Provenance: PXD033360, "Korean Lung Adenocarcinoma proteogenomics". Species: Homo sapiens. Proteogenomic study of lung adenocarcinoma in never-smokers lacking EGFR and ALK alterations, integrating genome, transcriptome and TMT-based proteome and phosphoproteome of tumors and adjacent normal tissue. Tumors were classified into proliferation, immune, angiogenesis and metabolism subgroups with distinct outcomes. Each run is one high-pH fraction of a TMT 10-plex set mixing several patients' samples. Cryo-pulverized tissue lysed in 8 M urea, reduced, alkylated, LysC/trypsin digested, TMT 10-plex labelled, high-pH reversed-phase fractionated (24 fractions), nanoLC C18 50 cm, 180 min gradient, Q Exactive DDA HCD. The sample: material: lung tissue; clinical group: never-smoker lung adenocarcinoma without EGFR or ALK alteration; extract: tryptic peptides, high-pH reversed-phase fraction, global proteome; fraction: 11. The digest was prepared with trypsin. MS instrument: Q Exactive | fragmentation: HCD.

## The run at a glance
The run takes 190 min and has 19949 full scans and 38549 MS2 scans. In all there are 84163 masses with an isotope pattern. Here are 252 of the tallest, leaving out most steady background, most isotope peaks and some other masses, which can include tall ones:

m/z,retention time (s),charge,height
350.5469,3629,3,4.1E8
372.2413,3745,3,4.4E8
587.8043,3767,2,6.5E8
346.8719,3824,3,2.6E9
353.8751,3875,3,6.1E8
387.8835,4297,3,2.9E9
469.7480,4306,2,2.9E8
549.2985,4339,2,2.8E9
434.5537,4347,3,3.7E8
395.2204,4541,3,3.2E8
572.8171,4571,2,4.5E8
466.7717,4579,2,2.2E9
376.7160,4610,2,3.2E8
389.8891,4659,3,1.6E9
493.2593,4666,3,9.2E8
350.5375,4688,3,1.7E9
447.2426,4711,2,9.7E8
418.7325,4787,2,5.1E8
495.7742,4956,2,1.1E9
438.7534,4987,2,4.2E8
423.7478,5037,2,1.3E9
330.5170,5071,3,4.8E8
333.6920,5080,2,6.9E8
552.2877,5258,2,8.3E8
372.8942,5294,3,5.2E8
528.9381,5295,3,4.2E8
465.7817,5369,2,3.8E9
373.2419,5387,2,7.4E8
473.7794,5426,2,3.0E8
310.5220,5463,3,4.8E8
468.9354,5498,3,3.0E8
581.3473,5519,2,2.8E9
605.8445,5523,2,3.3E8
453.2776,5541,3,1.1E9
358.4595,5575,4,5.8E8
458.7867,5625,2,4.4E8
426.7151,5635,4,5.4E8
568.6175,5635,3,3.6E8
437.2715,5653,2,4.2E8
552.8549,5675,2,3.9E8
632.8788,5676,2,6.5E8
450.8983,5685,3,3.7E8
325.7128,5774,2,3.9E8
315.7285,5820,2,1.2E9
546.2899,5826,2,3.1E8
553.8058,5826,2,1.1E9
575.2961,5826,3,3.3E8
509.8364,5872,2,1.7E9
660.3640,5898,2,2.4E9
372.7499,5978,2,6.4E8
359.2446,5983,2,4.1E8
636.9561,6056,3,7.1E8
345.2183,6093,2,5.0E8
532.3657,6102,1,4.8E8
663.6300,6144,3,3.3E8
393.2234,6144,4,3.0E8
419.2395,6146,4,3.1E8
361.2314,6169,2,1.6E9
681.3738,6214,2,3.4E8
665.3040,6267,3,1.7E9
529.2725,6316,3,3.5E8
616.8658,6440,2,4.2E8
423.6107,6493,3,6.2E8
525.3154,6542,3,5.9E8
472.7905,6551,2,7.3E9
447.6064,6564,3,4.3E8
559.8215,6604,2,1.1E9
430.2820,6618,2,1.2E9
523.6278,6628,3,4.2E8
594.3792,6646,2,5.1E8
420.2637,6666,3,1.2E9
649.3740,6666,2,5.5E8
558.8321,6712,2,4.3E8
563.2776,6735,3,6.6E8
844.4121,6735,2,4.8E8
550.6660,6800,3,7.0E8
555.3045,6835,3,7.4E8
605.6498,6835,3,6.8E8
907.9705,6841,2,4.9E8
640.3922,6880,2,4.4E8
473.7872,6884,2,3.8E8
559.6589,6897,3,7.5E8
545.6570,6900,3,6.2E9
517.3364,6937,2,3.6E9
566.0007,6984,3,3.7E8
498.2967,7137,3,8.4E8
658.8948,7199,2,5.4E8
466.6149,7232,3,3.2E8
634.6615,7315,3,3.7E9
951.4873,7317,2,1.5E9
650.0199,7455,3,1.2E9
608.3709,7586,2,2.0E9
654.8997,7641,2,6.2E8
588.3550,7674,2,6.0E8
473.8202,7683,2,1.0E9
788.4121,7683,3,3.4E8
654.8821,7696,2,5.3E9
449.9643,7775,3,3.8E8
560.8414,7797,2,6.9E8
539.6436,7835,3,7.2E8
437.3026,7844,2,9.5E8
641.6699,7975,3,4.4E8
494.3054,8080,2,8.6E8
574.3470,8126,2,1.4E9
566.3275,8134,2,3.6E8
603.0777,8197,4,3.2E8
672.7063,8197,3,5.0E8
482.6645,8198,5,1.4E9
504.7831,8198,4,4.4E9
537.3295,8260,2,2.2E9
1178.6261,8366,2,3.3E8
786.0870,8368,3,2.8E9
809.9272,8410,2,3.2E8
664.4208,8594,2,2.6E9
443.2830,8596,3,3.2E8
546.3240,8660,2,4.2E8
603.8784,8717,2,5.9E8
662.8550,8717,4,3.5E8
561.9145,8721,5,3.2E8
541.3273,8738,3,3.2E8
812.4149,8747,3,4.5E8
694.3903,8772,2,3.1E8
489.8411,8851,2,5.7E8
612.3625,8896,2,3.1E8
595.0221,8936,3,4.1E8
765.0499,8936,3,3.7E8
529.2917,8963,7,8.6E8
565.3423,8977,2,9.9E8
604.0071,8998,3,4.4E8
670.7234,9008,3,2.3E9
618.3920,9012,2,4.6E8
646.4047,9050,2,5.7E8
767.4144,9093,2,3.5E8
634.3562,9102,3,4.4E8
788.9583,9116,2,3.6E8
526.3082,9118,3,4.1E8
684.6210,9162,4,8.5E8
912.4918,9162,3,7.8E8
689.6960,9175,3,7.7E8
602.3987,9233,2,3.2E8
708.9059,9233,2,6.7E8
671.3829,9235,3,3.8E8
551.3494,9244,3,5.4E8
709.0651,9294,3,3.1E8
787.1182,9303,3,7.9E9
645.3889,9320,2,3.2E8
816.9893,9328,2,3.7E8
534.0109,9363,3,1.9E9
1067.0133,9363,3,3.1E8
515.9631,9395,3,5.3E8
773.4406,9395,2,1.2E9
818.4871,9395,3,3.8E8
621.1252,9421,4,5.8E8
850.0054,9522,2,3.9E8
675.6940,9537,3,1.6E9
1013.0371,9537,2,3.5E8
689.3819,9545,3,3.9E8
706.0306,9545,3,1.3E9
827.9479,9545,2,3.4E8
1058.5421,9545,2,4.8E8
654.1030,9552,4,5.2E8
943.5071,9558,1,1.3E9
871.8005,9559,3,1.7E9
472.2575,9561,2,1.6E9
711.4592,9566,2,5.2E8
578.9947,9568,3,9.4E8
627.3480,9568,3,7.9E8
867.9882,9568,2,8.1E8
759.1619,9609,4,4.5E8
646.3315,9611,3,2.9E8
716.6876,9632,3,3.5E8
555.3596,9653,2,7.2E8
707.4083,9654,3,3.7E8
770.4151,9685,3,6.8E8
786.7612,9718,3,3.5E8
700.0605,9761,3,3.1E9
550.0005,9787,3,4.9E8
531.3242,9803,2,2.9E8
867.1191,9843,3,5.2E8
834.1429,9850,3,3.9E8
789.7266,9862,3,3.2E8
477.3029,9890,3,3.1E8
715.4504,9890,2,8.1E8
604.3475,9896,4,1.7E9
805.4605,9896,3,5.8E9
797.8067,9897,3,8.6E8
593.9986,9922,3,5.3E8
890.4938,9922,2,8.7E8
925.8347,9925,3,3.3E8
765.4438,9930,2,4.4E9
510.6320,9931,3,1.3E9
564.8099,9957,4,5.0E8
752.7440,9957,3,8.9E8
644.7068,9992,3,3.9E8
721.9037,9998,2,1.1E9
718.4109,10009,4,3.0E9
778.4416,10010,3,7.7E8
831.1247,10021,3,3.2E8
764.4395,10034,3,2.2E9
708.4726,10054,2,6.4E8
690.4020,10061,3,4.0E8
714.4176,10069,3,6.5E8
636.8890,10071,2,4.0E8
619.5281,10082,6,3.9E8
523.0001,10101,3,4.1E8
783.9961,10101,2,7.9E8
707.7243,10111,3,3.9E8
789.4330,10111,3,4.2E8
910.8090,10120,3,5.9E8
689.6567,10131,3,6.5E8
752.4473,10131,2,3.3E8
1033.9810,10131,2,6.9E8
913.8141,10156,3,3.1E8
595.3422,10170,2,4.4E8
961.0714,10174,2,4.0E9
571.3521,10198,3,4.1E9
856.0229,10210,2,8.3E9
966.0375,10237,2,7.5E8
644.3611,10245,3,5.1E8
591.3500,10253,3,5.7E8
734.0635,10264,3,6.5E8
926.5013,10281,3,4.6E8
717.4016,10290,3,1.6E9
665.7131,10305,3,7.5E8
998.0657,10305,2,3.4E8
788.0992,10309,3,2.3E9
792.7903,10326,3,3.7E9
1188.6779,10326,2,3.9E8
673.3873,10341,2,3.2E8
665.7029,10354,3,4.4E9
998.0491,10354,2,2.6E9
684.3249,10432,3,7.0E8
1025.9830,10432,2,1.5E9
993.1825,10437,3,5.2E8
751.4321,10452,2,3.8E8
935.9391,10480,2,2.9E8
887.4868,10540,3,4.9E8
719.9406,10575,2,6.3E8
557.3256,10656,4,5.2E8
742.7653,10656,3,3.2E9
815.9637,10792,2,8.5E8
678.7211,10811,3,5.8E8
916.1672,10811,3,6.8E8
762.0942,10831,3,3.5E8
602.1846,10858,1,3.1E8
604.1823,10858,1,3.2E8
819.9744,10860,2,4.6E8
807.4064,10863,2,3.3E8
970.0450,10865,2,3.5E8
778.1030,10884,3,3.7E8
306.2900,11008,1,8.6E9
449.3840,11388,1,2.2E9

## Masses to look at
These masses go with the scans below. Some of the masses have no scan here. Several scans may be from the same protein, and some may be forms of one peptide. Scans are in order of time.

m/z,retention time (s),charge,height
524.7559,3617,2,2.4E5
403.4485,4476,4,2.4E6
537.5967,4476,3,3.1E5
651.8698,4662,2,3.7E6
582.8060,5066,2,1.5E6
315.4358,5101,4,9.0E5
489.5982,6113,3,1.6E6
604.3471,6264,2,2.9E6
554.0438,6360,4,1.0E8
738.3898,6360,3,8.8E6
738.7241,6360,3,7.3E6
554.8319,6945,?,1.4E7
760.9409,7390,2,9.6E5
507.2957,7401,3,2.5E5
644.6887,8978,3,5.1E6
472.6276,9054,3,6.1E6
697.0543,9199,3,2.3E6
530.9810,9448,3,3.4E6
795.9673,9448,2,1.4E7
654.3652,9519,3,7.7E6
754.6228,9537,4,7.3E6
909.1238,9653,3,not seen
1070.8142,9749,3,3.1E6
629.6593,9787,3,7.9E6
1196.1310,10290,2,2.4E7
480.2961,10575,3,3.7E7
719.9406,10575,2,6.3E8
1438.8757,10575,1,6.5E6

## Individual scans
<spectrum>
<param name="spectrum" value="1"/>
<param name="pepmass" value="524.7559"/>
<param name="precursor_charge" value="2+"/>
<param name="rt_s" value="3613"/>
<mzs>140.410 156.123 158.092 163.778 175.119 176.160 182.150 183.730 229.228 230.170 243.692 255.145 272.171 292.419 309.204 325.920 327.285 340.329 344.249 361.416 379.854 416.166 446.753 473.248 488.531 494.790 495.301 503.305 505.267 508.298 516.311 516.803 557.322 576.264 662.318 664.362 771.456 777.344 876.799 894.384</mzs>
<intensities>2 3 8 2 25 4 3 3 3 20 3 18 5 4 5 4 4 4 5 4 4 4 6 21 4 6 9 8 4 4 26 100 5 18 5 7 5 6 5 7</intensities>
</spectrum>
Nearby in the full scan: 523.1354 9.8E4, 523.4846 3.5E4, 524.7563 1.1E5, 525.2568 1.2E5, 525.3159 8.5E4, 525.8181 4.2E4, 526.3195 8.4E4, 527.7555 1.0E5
Putative IDs: unassigned

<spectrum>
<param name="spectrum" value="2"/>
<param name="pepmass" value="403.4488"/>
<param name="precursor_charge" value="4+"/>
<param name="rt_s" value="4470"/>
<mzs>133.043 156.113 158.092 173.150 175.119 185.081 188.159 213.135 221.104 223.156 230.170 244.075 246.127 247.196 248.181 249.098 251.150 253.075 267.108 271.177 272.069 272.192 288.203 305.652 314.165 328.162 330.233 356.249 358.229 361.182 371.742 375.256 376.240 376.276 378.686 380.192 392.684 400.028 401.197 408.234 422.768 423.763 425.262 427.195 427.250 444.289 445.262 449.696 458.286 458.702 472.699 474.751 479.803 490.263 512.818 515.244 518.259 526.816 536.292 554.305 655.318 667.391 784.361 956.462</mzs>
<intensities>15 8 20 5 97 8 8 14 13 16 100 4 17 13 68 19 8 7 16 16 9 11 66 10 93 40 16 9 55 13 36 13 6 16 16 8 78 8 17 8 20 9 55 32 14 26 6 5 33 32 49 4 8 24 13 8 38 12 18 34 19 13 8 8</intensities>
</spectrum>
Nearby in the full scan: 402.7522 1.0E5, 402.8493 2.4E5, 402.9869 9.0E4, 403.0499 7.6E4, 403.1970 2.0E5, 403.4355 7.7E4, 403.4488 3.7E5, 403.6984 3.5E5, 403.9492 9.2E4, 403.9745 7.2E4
Putative IDs:
- [TMT6plex]-QC[Carbamidomethyl]HEC[Carbamidomethyl]IEHIR: 99%
Source protein: Probable serine carboxypeptidase CPVL (CPVL, Q9H3G5)
Fragment matches:
tag ion: 230.170
y1: 175.119
b4(2+): 392.684
y2: 288.203
b1: 358.229
y3: 425.262
b5(2+): 472.699
b3(2+): 328.162
b2: 518.259
y4: 554.305
a2: 490.263
y1-NH3: 158.092
HE-H2O internal: 249.098
b3: 655.318
y4-H2O: 536.292
HE internal: 267.108
HI-CO internal: 223.156
a1: 330.233
y2-NH3: 271.177
immonium C(cam): 133.043
y3(2+): 213.135
y5: 667.391
y7: 956.462
y3-NH3: 408.234
HI internal: 251.150
b4: 784.361
IEH internal: 380.192

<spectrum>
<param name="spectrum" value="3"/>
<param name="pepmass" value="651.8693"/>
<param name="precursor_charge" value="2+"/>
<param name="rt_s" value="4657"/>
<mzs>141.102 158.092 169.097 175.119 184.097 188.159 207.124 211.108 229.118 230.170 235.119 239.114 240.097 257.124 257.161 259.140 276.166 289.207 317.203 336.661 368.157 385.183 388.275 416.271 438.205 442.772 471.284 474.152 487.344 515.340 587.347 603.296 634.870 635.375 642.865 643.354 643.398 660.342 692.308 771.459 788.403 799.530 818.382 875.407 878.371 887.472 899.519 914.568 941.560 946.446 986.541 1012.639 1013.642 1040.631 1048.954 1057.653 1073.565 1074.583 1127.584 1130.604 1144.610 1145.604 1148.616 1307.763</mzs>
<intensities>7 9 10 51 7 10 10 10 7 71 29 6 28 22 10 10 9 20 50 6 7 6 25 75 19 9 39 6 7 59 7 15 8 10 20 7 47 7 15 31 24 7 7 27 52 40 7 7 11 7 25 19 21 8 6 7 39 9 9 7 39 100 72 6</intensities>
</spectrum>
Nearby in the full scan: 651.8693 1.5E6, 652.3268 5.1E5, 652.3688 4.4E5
Putative IDs:
- [TMT6plex]-SVVQQQQTR: 99%
Source protein: E3 ubiquitin-protein ligase NRDP1 (RNF41, Q9H4P4)
Fragment matches:
b2: 416.271
tag ion: 230.170
b3: 515.340
y1: 175.119
b1: 317.203
b4: 643.398
y7: 887.472
b5: 771.459
y8: 986.541
a2: 388.275
y6: 788.403
precursor-H2O(2+): 642.865
a1: 289.207
y2-NH3: 259.140
y1-NH3: 158.092
y2: 276.166
y5: 660.342
a3: 487.344
precursor-NH3(2+): 643.354
b6: 899.519
QQQ internal: 385.183

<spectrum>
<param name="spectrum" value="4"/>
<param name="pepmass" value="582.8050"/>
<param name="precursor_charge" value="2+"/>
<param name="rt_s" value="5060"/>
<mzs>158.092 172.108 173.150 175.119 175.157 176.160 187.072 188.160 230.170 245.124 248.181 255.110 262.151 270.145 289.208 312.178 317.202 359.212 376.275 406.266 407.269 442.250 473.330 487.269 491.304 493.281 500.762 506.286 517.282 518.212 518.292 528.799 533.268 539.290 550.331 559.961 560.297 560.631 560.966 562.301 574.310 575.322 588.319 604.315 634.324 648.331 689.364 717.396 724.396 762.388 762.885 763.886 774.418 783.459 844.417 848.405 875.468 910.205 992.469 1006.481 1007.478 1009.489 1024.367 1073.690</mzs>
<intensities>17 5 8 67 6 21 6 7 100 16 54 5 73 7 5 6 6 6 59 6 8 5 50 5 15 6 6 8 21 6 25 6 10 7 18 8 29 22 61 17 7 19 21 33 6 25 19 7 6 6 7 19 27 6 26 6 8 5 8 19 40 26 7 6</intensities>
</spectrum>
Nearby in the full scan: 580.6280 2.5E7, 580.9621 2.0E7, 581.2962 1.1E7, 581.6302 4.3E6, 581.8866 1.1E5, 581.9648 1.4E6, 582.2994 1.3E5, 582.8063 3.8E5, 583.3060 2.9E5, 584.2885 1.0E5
Putative IDs:
- [TMT6plex]-SAESIGESR: 99%
Source protein: Exophilin-5 (EXPH5, Q8NEV8)
Fragment matches:
tag ion: 230.170
y2: 262.151
y1: 175.119
b4: 604.315
b6: 774.418
y6: 648.331
b3: 517.282
y1-NH3: 158.092
y2-NH3: 245.124
b5: 717.396
y8: 848.405
b1: 317.202
a1: 289.208

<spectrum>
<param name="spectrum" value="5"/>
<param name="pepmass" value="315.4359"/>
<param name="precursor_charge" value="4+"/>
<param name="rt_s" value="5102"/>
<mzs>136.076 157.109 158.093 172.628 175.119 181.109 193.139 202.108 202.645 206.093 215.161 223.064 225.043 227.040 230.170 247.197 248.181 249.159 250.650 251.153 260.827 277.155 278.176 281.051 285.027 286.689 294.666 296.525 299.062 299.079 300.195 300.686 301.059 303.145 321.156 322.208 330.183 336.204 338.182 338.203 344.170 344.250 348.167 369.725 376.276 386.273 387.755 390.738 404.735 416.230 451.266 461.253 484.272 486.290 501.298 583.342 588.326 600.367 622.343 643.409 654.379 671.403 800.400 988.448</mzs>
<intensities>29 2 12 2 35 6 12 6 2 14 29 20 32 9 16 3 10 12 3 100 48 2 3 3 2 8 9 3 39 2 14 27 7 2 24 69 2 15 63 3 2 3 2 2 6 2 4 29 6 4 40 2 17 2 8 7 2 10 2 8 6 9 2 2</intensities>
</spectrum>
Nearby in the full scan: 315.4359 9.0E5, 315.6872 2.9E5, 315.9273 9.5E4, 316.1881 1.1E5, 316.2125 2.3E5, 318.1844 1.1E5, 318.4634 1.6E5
Putative IDs:
- [TMT6plex]-RDVAHLYR: 99%
Source protein: Putative GTP-binding protein 6 (GTPBP6, O43824)
Fragment matches:
b2(2+): 251.153
y2: 338.182
y3: 451.266
y1: 175.119
immonium Y: 136.076
b3(2+): 300.686
y2-NH3: 321.156
b2-NH3: 484.272
tag ion: 230.170
b4(2+): 336.204
LY-CO internal: 249.159
y1-NH3: 158.093
b3: 600.367
y4(2+): 294.666
b4: 671.403
a4: 643.409
b2: 501.298
b3-NH3: 583.342
b5(2+): 404.735
b4-NH3: 654.379
LY internal: 277.155
y5(2+): 330.183
b1: 386.273
y1-H2O: 157.109
y4: 588.326

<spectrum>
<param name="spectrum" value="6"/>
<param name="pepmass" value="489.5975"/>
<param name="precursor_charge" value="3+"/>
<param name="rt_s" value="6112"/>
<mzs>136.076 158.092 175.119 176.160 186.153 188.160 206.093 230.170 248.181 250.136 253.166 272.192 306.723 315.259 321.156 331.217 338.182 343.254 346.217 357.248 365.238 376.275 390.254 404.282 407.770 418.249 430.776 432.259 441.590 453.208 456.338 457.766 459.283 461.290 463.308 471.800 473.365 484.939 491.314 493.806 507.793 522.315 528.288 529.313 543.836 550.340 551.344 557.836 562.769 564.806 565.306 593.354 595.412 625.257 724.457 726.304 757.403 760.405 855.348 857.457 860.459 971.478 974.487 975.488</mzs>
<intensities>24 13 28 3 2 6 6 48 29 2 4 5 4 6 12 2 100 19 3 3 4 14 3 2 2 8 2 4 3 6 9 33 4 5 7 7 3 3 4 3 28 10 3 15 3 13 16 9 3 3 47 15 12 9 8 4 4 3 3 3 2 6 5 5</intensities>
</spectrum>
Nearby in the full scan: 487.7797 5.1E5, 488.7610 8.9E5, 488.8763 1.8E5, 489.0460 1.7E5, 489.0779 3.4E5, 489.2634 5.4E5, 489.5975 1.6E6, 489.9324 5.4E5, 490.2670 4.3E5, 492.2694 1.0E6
Putative IDs:
- [TMT6plex]-LIRETGDDYR: 99%
Source protein: m7GpppX diphosphatase (DCPS, Q96C86)
Fragment matches:
y2: 338.182
tag ion: 230.170
b8(2+): 565.306
y1: 175.119
b7(2+): 507.793
immonium Y: 136.076
b1: 343.254
y1-NH3: 158.092
b3-NH3: 595.412
y2-NH3: 321.156
b2: 456.338
y5: 625.257
b4-NH3: 724.457
y3: 453.208
a1: 315.259
y6: 726.304
b3(2+): 306.723
y7: 855.348
y9(2+): 562.769

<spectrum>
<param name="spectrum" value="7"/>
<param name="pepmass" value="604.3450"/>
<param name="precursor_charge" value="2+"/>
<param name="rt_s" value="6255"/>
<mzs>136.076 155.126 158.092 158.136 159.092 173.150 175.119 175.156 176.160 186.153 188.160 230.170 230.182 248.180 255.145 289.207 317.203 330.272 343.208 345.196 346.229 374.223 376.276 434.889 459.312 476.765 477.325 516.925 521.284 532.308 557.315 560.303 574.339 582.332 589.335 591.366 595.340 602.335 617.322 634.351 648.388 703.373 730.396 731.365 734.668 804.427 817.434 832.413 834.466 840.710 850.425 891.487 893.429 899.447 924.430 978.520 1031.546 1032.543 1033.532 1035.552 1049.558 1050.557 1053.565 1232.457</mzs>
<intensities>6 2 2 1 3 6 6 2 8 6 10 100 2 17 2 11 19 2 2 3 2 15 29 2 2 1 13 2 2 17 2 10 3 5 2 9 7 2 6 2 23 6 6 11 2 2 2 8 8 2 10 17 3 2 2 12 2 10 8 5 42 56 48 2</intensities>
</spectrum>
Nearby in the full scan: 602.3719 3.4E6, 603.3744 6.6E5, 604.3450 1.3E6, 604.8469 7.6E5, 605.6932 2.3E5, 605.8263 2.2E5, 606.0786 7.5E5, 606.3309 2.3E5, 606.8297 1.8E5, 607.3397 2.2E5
Putative IDs:
- [TMT6plex]-SGWGNTK[TMT6plex]: 99%
Source protein: Trypsin (P00761, Sus scrofa), a common contaminant
Fragment matches:
tag ion: 230.170
y1: 376.276
y4: 648.388
b1: 317.203
a3: 532.308
y6: 891.487
b2: 374.223
y2: 477.325
a1: 289.207
b5: 731.365
b3: 560.303
y3: 591.366
b6: 832.413
y5: 834.466
precursor-H2O(2+): 595.340
b4: 617.322
a5: 703.373
y3-NH3: 574.339
immonium W: 159.092
y2-H2O: 459.312
a2: 346.229
y5-NH3: 817.434

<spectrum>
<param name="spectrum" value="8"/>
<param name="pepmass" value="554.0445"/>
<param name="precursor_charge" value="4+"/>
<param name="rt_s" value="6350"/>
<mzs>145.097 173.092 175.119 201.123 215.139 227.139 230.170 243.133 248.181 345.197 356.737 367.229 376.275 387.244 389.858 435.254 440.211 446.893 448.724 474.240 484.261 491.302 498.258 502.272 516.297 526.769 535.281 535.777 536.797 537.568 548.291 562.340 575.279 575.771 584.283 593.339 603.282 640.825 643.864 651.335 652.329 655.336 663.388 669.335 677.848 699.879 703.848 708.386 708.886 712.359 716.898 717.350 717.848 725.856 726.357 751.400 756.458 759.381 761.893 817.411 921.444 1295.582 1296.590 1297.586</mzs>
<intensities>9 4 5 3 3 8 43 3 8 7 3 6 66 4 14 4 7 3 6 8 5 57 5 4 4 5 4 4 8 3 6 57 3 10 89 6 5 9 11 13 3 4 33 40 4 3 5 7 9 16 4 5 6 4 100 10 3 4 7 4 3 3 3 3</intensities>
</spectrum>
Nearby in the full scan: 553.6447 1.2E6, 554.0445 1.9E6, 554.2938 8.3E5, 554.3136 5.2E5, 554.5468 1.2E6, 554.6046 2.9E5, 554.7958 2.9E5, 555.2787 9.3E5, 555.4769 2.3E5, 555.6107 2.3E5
Putative IDs:
- [TMT6plex]-DEERHVGDLGNVTADK[TMT6plex]: 99%
Source protein: Superoxide dismutase [Cu-Zn] (SOD1, P00441)
Fragment matches:
b11(2+): 726.357
b8(2+): 584.283
y1: 376.275
y2: 491.302
y3: 562.340
tag ion: 230.170
b10(2+): 669.335
y4: 663.388
b8(3+): 389.858
b8-NH3(2+): 575.771
b9(2+): 640.825
TA-CO internal: 145.097
b2: 474.240
b5-NH3(2+): 440.211
b1: 345.197
b5(2+): 448.724
b11-NH3(2+): 717.848
b7(2+): 526.769
b6(2+): 498.258
b3: 603.282
b11-H2O(2+): 717.350
TA internal: 173.092
b4: 759.381
b13-H2O(2+): 817.411
VT internal: 201.123

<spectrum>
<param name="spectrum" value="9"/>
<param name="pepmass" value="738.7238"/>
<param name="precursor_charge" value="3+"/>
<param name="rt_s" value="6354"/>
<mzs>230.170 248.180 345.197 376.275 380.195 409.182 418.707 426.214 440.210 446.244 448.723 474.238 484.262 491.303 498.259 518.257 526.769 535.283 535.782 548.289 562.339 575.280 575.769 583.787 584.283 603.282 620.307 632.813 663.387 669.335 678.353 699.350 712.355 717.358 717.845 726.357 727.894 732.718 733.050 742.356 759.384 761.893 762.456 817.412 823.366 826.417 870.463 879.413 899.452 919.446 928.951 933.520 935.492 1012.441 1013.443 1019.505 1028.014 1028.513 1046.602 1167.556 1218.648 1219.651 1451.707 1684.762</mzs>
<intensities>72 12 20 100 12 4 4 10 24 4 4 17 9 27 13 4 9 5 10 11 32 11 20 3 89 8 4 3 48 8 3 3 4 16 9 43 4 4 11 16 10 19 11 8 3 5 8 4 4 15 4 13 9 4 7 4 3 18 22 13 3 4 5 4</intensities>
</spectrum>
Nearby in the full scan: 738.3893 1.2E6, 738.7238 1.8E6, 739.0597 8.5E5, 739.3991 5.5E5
Putative IDs:
- [TMT6plex]-DEERHVGDLGNVTADK[TMT6plex] picked at isotope +1: 99%
Source protein: Superoxide dismutase [Cu-Zn] (SOD1, P00441)
Fragment matches:
y1: 376.275
b8(2+): 584.283
tag ion: 230.170
y4: 663.387
b11(2+): 726.357
y3: 562.339
y2: 491.303
b5-NH3(2+): 440.210
y8: 1046.602
b1: 345.197
b8-NH3(2+): 575.769
b2: 474.238
b4-NH3: 742.356
b11-H2O(2+): 717.358
b15(2+): 919.446
b6(2+): 498.259
b8: 1167.556
y7: 933.520
b4(2+): 380.195
precursor-NH3(3+) M+1: 733.050
y5: 762.456
b4: 759.384
b7(2+): 526.769
b11-NH3(2+): 717.845
b10(2+): 669.335
b3: 603.282
y14(2+): 870.463
b13-H2O(2+): 817.412
b13(2+): 826.417
b11: 1451.707
precursor-NH3(3+): 732.718
b5-NH3: 879.413
y12(2+): 727.894
HVGD internal: 409.182
b5(2+): 448.723
a2: 446.244
y10 M+1: 1219.651
b7-NH3(2+): 518.257
y10: 1218.648

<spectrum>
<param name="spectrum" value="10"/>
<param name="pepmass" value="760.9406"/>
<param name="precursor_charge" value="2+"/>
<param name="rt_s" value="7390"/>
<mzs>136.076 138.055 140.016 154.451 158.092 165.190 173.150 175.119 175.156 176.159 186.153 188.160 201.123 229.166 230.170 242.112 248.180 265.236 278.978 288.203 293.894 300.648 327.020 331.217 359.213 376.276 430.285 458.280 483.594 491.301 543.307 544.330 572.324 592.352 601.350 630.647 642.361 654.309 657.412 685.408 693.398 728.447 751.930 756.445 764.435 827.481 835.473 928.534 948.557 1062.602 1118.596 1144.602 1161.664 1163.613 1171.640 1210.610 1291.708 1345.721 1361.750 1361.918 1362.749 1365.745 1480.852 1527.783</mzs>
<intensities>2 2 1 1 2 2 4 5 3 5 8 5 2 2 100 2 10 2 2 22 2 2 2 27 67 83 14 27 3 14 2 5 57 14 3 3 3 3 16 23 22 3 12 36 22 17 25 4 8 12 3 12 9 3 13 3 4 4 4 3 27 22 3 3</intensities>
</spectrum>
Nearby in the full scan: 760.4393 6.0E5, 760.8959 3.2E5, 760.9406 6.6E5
Putative IDs:
- [TMT6plex]-EVNLAATTDK[TMT6plex] picked at isotope +1: 99%
Source protein: Ras association domain-containing protein 5 (RASSF5, Q8WWW0)
Fragment matches:
tag ion: 230.170
y1: 376.276
b1: 359.213
b3: 572.324
b5: 756.445
b2: 458.280
a1: 331.217
y6: 835.473
b4: 685.408
y5: 764.435
y4: 693.398
b6: 827.481
a4: 657.412
y2: 491.301
y3: 592.352
a2: 430.285
b9: 1144.602
y8: 1062.602
precursor-NH3(2+): 751.930
y9: 1161.664
y7: 948.557
a3: 544.330
b7: 928.534
a5: 728.447

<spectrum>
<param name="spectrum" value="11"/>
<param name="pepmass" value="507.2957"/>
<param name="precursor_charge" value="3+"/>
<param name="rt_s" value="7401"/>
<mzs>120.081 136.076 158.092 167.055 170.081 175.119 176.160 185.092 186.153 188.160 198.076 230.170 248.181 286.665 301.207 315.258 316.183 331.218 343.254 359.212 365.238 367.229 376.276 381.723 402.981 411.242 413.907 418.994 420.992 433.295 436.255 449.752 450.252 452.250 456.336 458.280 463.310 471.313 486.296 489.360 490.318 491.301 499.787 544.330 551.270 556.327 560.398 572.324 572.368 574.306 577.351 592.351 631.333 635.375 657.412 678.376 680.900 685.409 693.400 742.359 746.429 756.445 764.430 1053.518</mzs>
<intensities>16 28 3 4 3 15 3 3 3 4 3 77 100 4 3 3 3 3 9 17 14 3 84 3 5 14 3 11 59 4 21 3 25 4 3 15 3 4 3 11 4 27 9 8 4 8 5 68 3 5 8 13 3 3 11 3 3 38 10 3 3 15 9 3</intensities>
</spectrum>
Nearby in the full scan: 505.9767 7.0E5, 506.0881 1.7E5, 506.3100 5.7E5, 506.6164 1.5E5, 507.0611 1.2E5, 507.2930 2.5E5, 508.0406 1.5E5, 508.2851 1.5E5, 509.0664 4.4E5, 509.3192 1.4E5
Putative IDs:
- [TMT6plex]-EVNLAATTDK[TMT6plex]: 99%
Source protein: Ras association domain-containing protein 5 (RASSF5, Q8WWW0)
Fragment matches:
y1: 376.276
tag ion: 230.170
b3: 572.324
b4: 685.409
y2: 491.301
b1: 359.212
b5: 756.445
b2: 458.280
y3: 592.351
a4: 657.412
y4: 693.400
y5: 764.430
a3: 544.330
y5-H2O: 746.429
a1: 331.218

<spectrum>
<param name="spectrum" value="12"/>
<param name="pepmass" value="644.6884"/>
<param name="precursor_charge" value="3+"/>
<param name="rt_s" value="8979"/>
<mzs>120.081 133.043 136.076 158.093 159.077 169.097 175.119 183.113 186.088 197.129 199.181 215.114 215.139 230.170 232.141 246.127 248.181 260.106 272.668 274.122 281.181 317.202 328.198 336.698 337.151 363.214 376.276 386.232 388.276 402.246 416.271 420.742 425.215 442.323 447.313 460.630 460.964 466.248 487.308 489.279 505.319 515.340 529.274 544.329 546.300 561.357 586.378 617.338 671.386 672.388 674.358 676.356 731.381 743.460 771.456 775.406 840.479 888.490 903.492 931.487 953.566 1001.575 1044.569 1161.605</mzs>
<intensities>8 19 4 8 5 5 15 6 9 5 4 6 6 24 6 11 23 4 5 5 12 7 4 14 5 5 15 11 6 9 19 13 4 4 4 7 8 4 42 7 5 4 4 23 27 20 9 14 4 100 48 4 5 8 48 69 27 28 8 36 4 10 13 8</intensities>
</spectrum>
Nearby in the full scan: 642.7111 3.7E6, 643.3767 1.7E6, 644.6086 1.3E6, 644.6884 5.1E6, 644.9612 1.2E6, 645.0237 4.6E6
Putative IDs:
- [TMT6plex]-SVAGQVC[Carbamidomethyl]LITGAGSGLGR: 99%
Source protein: Retinol dehydrogenase 10 (RDH10, Q8IZV5)
Fragment matches:
b5: 672.388
y9: 775.406
b6: 771.456
y8: 674.358
b3: 487.308
b7: 931.487
y10: 888.490
y6: 546.300
tag ion: 230.170
b4: 544.329
b2: 416.271
immonium C(cam): 133.043
y1: 175.119
y7: 617.338
b8: 1044.569
C[Carbamidomethyl]L-CO internal: 246.127
y11: 1001.575
y4: 402.246
GQ internal: 186.088
y12: 1161.605
y1-NH3: 158.093
a7: 903.492
a6: 743.460
y5: 489.279
b1: 317.202
y2-NH3: 215.114
y2: 232.141
IT internal: 215.139
a2: 388.276
C[Carbamidomethyl]L internal: 274.122
TG internal: 159.077
IT-H2O internal: 197.129
y3-NH3: 328.198
VC[Carbamidomethyl] internal: 260.106
y6-NH3: 529.274

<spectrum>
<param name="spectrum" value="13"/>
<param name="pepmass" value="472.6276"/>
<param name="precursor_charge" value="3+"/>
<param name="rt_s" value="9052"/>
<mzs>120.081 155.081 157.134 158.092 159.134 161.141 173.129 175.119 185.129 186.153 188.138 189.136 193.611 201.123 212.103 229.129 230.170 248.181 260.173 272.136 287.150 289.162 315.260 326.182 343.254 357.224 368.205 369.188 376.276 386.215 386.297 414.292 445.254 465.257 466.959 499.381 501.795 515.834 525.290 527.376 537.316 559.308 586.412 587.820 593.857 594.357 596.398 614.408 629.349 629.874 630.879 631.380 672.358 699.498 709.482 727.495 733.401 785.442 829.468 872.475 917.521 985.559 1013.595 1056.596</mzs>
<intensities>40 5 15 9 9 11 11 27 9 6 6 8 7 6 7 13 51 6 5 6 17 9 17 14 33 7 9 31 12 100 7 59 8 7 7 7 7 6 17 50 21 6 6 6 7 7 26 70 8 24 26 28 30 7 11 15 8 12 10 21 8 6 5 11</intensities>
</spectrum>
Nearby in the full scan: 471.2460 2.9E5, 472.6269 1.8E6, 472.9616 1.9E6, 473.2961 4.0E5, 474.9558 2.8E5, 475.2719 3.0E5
Putative IDs:
- [TMT6plex]-LALSLFRPGGR: 99%
Source protein: Splicing factor, arginine/serine-rich 19 (SCAF1, Q9H7N4)
Fragment matches:
y4: 386.215
b4: 614.408
b2: 414.292
tag ion: 230.170
b3: 527.376
immonium F: 120.081
b1: 343.254
y4-NH3: 369.188
y6-NH3: 672.358
y1: 175.119
b4-H2O: 596.398
y8-NH3: 872.475
y10(2+): 537.316
a1: 315.260
y5-NH3: 525.290
AL-CO internal: 157.134
b5: 727.495
y7-NH3: 785.442
y10-NH3: 1056.596
LS-CO internal: 173.129
b5-H2O: 709.482
y1-NH3: 158.092
y4-H2O: 368.205
y3: 289.162
AL internal: 185.129
y8(2+): 445.254
y4(2+): 193.611
y9(2+): 501.795
PGG internal: 212.103
a3: 499.381
a5: 699.498
a2: 386.297
LS internal: 201.123
a4: 586.412
y3-NH3: 272.136
b7(2+): 515.834
y9-NH3: 985.559
PG internal: 155.081

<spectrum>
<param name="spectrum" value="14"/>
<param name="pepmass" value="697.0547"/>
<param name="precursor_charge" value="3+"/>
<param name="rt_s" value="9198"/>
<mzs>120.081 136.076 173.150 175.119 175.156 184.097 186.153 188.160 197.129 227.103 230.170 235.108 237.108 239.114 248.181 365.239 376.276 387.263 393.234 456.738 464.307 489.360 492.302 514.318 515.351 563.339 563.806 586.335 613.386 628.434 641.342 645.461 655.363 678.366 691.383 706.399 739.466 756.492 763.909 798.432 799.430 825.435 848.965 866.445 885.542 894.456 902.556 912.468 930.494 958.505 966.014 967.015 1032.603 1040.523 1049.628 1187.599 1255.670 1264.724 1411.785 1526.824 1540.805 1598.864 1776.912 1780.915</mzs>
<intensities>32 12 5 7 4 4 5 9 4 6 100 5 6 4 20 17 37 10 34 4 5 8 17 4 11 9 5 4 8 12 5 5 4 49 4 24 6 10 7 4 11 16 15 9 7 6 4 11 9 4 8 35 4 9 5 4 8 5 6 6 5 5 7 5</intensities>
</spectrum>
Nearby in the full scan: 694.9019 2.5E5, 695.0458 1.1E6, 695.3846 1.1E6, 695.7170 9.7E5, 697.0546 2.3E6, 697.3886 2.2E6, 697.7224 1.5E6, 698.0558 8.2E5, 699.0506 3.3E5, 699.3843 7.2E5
Putative IDs:
- [TMT6plex]-YVADFSQFEQIRK[TMT6plex]: 99%
Source protein: ATP-sensitive inward rectifier potassium channel 15 (KCNJ15, Q99712)
Fragment matches:
tag ion: 230.170
b4: 678.366
y1: 376.276
b1: 393.234
immonium F: 120.081
y9(2+): 706.399
a1: 365.239
b2: 492.302
b5: 825.435
y12(2+): 848.965
immonium Y: 136.076
y3-NH3: 628.434
y11(2+): 799.430
y2-NH3: 515.351
b6: 912.468
y4(2+): 387.263
y4-NH3: 756.492
b3: 563.339
b7: 1040.523
y5-NH3: 885.542
y10(2+): 763.909
b6-H2O: 894.456
y9: 1411.785
y10: 1526.824
y8: 1264.724
a2: 464.307
y6: 1049.628
FS internal: 235.108
y3: 645.461
b8: 1187.599
precursor-NH3(3+): 691.383
y6-NH3: 1032.603
y5: 902.556

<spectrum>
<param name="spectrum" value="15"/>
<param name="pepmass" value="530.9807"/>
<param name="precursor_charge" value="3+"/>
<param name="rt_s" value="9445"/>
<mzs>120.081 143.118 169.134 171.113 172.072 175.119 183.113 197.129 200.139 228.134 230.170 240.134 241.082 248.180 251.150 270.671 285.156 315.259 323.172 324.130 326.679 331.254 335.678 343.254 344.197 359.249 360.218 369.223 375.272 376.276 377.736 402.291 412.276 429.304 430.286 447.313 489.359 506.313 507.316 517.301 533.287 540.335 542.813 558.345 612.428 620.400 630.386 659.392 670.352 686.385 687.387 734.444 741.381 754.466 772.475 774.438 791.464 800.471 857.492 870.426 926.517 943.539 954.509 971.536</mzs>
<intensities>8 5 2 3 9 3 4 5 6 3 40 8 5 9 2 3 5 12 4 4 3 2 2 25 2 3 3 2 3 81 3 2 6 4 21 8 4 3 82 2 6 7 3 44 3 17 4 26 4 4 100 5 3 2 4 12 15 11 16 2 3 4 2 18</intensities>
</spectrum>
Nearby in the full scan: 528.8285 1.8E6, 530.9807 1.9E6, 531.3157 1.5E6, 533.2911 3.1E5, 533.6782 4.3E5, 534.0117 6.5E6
Putative IDs:
- [TMT6plex]-ISQEIGNLMK[TMT6plex]: 99%
Source protein: Prolyl 3-hydroxylase 1 (P3H1, Q32P28)
Fragment matches:
b4: 687.387
y2: 507.316
y1: 376.276
b3: 558.345
tag ion: 230.170
a4: 659.392
b1: 343.254
b2: 430.286
b7: 971.536
y3: 620.400
b6: 857.492
y5: 791.464
a1: 315.259
y5-NH3: 774.438
b5: 800.471
GN internal: 172.072
b3-H2O: 540.335
NL-CO internal: 200.139
b2-H2O: 412.276
IG-CO internal: 143.118
y4: 734.444
IGN internal: 285.156
a5: 772.475
a7: 943.539
IG internal: 171.113
y1-NH3: 359.249
NL internal: 228.134
b7-NH3: 954.509
a2: 402.291
y7(2+): 517.301

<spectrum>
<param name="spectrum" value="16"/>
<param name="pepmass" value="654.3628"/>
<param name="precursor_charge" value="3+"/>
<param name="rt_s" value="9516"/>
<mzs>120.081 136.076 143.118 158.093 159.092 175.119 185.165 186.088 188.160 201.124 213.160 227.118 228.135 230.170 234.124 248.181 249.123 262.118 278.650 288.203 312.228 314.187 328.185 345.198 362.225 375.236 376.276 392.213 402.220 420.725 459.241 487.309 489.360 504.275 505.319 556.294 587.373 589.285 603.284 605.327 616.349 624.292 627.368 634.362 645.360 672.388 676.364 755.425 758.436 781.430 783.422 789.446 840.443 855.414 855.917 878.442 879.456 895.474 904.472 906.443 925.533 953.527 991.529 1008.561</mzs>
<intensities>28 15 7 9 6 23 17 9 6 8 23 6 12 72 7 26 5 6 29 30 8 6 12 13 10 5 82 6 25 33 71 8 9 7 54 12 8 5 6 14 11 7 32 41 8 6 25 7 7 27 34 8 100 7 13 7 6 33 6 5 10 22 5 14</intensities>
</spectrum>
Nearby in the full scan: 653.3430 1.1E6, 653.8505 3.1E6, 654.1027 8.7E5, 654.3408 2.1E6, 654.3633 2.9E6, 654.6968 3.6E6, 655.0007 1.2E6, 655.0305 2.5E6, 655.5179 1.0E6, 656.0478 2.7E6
Putative IDs:
- [TMT6plex]-GDGPVQGIINFEQ[Deamidated]K[TMT6plex]: 99%
Source protein: Superoxide dismutase [Cu-Zn] (SOD1, P00441)
Fragment matches:
b7: 840.443
y1: 376.276
tag ion: 230.170
b3: 459.241
y2: 505.319
y3: 634.362
b6: 783.422
y5: 895.474
immonium F: 120.081
y4: 781.430
b2: 402.220
b8: 953.527
y6: 1008.561
b4: 556.294
VQ internal: 228.135
y3-H2O: 616.349
a8: 925.533
QG-CO internal: 158.093
QG internal: 186.088
y2-H2O: 487.309
y5-NH3: 878.442
NF-CO internal: 234.124
a6: 755.425
NF internal: 262.118
y6-NH3: 991.529

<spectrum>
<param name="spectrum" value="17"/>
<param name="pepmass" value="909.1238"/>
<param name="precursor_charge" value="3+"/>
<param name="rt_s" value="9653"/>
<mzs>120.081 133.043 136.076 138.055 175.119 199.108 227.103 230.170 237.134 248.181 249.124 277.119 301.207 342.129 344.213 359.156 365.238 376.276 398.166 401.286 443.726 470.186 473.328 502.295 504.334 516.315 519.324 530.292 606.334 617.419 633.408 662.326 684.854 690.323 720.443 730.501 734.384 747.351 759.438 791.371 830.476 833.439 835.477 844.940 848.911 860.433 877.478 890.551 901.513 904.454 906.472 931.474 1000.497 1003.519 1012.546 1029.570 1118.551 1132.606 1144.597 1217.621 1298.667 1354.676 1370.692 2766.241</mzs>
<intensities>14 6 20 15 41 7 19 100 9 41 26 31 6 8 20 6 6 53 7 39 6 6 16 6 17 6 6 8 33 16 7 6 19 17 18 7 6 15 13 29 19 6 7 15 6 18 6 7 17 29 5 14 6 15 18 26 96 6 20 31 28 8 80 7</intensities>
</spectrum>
Putative IDs:
- [TMT6plex]-NWC[Carbamidomethyl]TLVDVHPEDQAAGSVDILR picked at isotope +1: 99%
Source protein: Tuftelin (TUFT1, Q9NNX1)
Fragment matches:
tag ion: 230.170
b7: 1118.551
y13: 1370.692
y1: 175.119
y3: 401.286
b8: 1217.621
b5: 904.454
b4: 791.371
y10: 1029.570
b1: 344.213
y11: 1144.597
PE internal: 227.103
y8: 830.476
y10-NH3: 1012.546
y9: 901.513
b3: 690.323
b6: 1003.519
y7: 759.438
VH internal: 237.134
b9: 1354.676
PED internal: 342.129
b2: 530.292
PE-CO internal: 199.108
PEDQ internal: 470.186
immonium C(cam): 133.043
a2: 502.295
GSVD internal: 359.156
y4: 516.315
a3: 662.326

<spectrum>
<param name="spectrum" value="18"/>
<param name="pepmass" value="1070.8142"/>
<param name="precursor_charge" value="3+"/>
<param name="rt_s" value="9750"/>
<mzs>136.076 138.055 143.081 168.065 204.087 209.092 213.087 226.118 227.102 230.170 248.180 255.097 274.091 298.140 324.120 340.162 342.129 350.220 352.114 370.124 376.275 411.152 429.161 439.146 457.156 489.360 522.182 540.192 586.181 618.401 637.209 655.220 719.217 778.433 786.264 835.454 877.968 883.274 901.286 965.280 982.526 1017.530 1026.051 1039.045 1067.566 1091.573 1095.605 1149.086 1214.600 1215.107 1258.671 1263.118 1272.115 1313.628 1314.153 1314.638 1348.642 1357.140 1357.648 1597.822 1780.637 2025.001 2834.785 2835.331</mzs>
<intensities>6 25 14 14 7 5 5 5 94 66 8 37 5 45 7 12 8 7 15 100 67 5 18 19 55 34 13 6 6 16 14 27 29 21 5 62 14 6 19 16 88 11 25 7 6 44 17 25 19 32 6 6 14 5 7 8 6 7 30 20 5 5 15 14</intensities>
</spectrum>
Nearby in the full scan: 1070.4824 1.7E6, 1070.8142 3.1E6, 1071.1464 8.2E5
Putative IDs:
- [Acetyl]-M[Oxidation]EDSM[Oxidation]DMDMSPLRPQNYLFGC[Carbamidomethyl]ELK[TMT6plex]: 90%
Source protein: Nucleophosmin (NPM1, P06748)
Fragment matches:
b3-CH4SO: 370.124
y6: 982.526
y1: 376.275
tag ion: 230.170
y5: 835.454
b4-CH4SO: 457.156
y16(2+): 1091.573
b2-CH4SO: 255.097
y2: 489.360
y18(2+) M+1: 1215.107
b6-CH4SO: 719.217
y17(2+): 1149.086
y15(2+): 1026.051
y4: 778.433
y11: 1597.822
y18(2+): 1214.600
y7: 1095.605
y3: 618.401
b8-CH4SO: 965.280
y19(2+): 1272.115
PQN internal: 340.162
y15-NH3(2+): 1017.530
y8: 1258.671
immonium Y: 136.076
y19-H2O(2+): 1263.118

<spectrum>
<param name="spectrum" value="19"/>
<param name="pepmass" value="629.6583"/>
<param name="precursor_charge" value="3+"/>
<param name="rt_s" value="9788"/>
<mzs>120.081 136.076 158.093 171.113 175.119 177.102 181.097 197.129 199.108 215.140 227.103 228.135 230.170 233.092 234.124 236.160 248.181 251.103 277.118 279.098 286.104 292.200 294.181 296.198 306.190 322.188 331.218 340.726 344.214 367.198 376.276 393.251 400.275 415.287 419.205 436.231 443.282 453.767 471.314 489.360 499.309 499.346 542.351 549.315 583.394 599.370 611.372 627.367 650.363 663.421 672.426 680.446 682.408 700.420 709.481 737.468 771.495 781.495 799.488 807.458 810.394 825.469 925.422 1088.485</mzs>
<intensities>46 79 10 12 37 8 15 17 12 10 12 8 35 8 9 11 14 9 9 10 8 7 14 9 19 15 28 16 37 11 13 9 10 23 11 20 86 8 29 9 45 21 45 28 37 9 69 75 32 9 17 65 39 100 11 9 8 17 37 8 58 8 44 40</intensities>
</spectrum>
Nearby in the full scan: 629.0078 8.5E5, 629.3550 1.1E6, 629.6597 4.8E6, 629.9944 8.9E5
Putative IDs:
- [TMT6plex]-NVVSAVYDC[Carbamidomethyl]TLNFR: 99%
Source protein: 1-acyl-sn-glycerol-3-phosphate acyltransferase delta (AGPAT4, Q9NRZ5)
Fragment matches:
b5: 700.420
b2: 443.282
immonium Y: 136.076
b4-H2O: 611.372
y6: 810.394
immonium F: 120.081
b3: 542.351
y7: 925.422
y8: 1088.485
b5-H2O: 682.408
b1: 344.214
b6: 799.488
y1: 175.119
tag ion: 230.170
y5: 650.363
y4: 549.315
a2: 415.287
y3: 436.231
a5: 672.426
TL-H2O internal: 197.129
y2: 322.188
AV internal: 171.113
y3-NH3: 419.205
YD internal: 279.098
y1-NH3: 158.093
TL internal: 215.140
YD-CO internal: 251.103
LN internal: 228.135
a6: 771.495

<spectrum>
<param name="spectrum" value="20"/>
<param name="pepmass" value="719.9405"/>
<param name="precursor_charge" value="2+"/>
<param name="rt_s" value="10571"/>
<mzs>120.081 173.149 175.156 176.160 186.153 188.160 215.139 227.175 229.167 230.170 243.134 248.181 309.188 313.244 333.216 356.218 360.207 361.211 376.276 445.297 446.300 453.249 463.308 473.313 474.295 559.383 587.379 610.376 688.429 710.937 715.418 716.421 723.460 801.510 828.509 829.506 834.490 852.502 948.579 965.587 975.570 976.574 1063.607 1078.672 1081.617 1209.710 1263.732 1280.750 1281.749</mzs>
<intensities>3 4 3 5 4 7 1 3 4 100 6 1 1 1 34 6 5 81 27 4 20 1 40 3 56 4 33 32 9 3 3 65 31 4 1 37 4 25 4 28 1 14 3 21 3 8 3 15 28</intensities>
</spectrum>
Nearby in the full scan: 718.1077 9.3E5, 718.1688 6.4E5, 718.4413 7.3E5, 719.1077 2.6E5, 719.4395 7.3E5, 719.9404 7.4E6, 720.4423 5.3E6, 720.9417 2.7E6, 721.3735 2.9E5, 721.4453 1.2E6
Putative IDs:
- [TMT6plex]-MILELFSK[TMT6plex]: 99%
Source protein: Glutathione S-transferase omega-1 (GSTO1, P78417)
Fragment matches:
tag ion: 230.170
b1: 361.211
b4: 716.421
b2: 474.295
y2: 463.308
b5: 829.506
a1: 333.216
b3: 587.379
y3: 610.376
y4: 723.460
y6: 965.587
y1: 376.276
y5: 852.502
y7: 1078.672
a2: 446.300
b6: 976.574
a4: 688.429
LE internal: 243.134
ILE internal: 356.218
a6: 948.579
y5-H2O: 834.490
a5: 801.510
y2-H2O: 445.297
a3: 559.383
b7: 1063.607
IL internal: 227.175
precursor-H2O(2+): 710.937
immonium F: 120.081
LE-CO internal: 215.139

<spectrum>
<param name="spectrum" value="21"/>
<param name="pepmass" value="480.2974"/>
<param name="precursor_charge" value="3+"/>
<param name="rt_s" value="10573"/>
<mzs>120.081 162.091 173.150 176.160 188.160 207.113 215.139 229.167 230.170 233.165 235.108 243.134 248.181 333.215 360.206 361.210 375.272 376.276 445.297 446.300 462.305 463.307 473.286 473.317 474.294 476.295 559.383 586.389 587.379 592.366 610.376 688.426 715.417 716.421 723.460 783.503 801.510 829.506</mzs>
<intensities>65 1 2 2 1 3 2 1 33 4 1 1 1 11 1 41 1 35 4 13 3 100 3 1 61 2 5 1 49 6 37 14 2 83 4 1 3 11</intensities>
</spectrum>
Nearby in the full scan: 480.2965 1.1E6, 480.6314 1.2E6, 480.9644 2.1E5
Same neutral mass as scan 20, at another charge and at about the same time. The peaks in common include scan 20's b2, b3, b4, b5, y1, y2, y3 and y4.
Putative IDs:
- [TMT6plex]-MILELFSK[TMT6plex]: 99%
Source protein: Glutathione S-transferase omega-1 (GSTO1, P78417)
Fragment matches:
y2: 463.307
b4: 716.421
immonium F: 120.081
b2: 474.294
b3: 587.379
b1: 361.210
y3: 610.376
y1: 376.276
tag ion: 230.170
a4: 688.426
a2: 446.300
a1: 333.215
b5: 829.506
y3-H2O: 592.366
a3: 559.383
y4: 723.460
y2-H2O: 445.297
FS-CO internal: 207.113
a5: 801.510
LE-CO internal: 215.139
LE internal: 243.134
FS internal: 235.108

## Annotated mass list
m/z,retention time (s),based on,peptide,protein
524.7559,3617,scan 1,unassigned,-
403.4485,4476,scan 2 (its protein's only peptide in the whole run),[TMT6plex]-QC[Carbamidomethyl]HEC[Carbamidomethyl]IEHIR,CPVL (rests on one peptide)
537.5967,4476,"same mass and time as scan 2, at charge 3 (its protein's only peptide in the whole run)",[TMT6plex]-QC[Carbamidomethyl]HEC[Carbamidomethyl]IEHIR,CPVL (rests on one peptide)
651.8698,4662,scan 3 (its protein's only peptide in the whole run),[TMT6plex]-SVVQQQQTR,RNF41 (rests on one peptide)
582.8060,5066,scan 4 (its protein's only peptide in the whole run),[TMT6plex]-SAESIGESR,EXPH5 (rests on one peptide)
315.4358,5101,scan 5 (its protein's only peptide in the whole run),[TMT6plex]-RDVAHLYR,GTPBP6 (rests on one peptide)
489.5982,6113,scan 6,[TMT6plex]-LIRETGDDYR,DCPS
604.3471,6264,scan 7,[TMT6plex]-SGWGNTK[TMT6plex],"Trypsin (P00761) of Sus scrofa, a contaminant"
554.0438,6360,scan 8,[TMT6plex]-DEERHVGDLGNVTADK[TMT6plex],SOD1
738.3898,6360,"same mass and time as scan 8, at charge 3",[TMT6plex]-DEERHVGDLGNVTADK[TMT6plex],SOD1
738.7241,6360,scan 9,[TMT6plex]-DEERHVGDLGNVTADK[TMT6plex] picked at isotope +1,SOD1
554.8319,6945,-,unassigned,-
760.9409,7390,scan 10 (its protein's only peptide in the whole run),[TMT6plex]-EVNLAATTDK[TMT6plex] picked at isotope +1,RASSF5 (rests on one peptide)
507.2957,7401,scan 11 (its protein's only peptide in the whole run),[TMT6plex]-EVNLAATTDK[TMT6plex],RASSF5 (rests on one peptide)
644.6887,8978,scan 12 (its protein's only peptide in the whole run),[TMT6plex]-SVAGQVC[Carbamidomethyl]LITGAGSGLGR,RDH10 (rests on one peptide)
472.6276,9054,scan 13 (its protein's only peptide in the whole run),[TMT6plex]-LALSLFRPGGR,SCAF1 (rests on one peptide)
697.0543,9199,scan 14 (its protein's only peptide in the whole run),[TMT6plex]-YVADFSQFEQIRK[TMT6plex],KCNJ15 (rests on one peptide)
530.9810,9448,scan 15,[TMT6plex]-ISQEIGNLMK[TMT6plex],P3H1
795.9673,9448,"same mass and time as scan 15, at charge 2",[TMT6plex]-ISQEIGNLMK[TMT6plex],P3H1
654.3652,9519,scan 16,[TMT6plex]-GDGPVQGIINFEQ[Deamidated]K[TMT6plex],SOD1
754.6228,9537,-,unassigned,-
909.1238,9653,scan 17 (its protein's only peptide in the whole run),[TMT6plex]-NWC[Carbamidomethyl]TLVDVHPEDQAAGSVDILR picked at isotope +1,TUFT1 (rests on one peptide)
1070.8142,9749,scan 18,[Acetyl]-M[Oxidation]EDSM[Oxidation]DMDMSPLRPQNYLFGC[Carbamidomethyl]ELK[TMT6plex],NPM1
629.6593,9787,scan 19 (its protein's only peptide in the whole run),[TMT6plex]-NVVSAVYDC[Carbamidomethyl]TLNFR,AGPAT4 (rests on one peptide)
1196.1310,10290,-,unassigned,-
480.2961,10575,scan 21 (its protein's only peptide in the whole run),[TMT6plex]-MILELFSK[TMT6plex],GSTO1 (rests on one peptide)
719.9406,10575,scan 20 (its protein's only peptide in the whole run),[TMT6plex]-MILELFSK[TMT6plex],GSTO1 (rests on one peptide)
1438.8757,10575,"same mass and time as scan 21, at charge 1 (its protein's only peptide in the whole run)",[TMT6plex]-MILELFSK[TMT6plex],GSTO1 (rests on one peptide)

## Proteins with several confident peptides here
- Scans 8, 9 and 16: 2 peptides of Superoxide dismutase [Cu-Zn] (SOD1, P00441). These scans cover residues 11-24 and 77-92 of its 154 residues.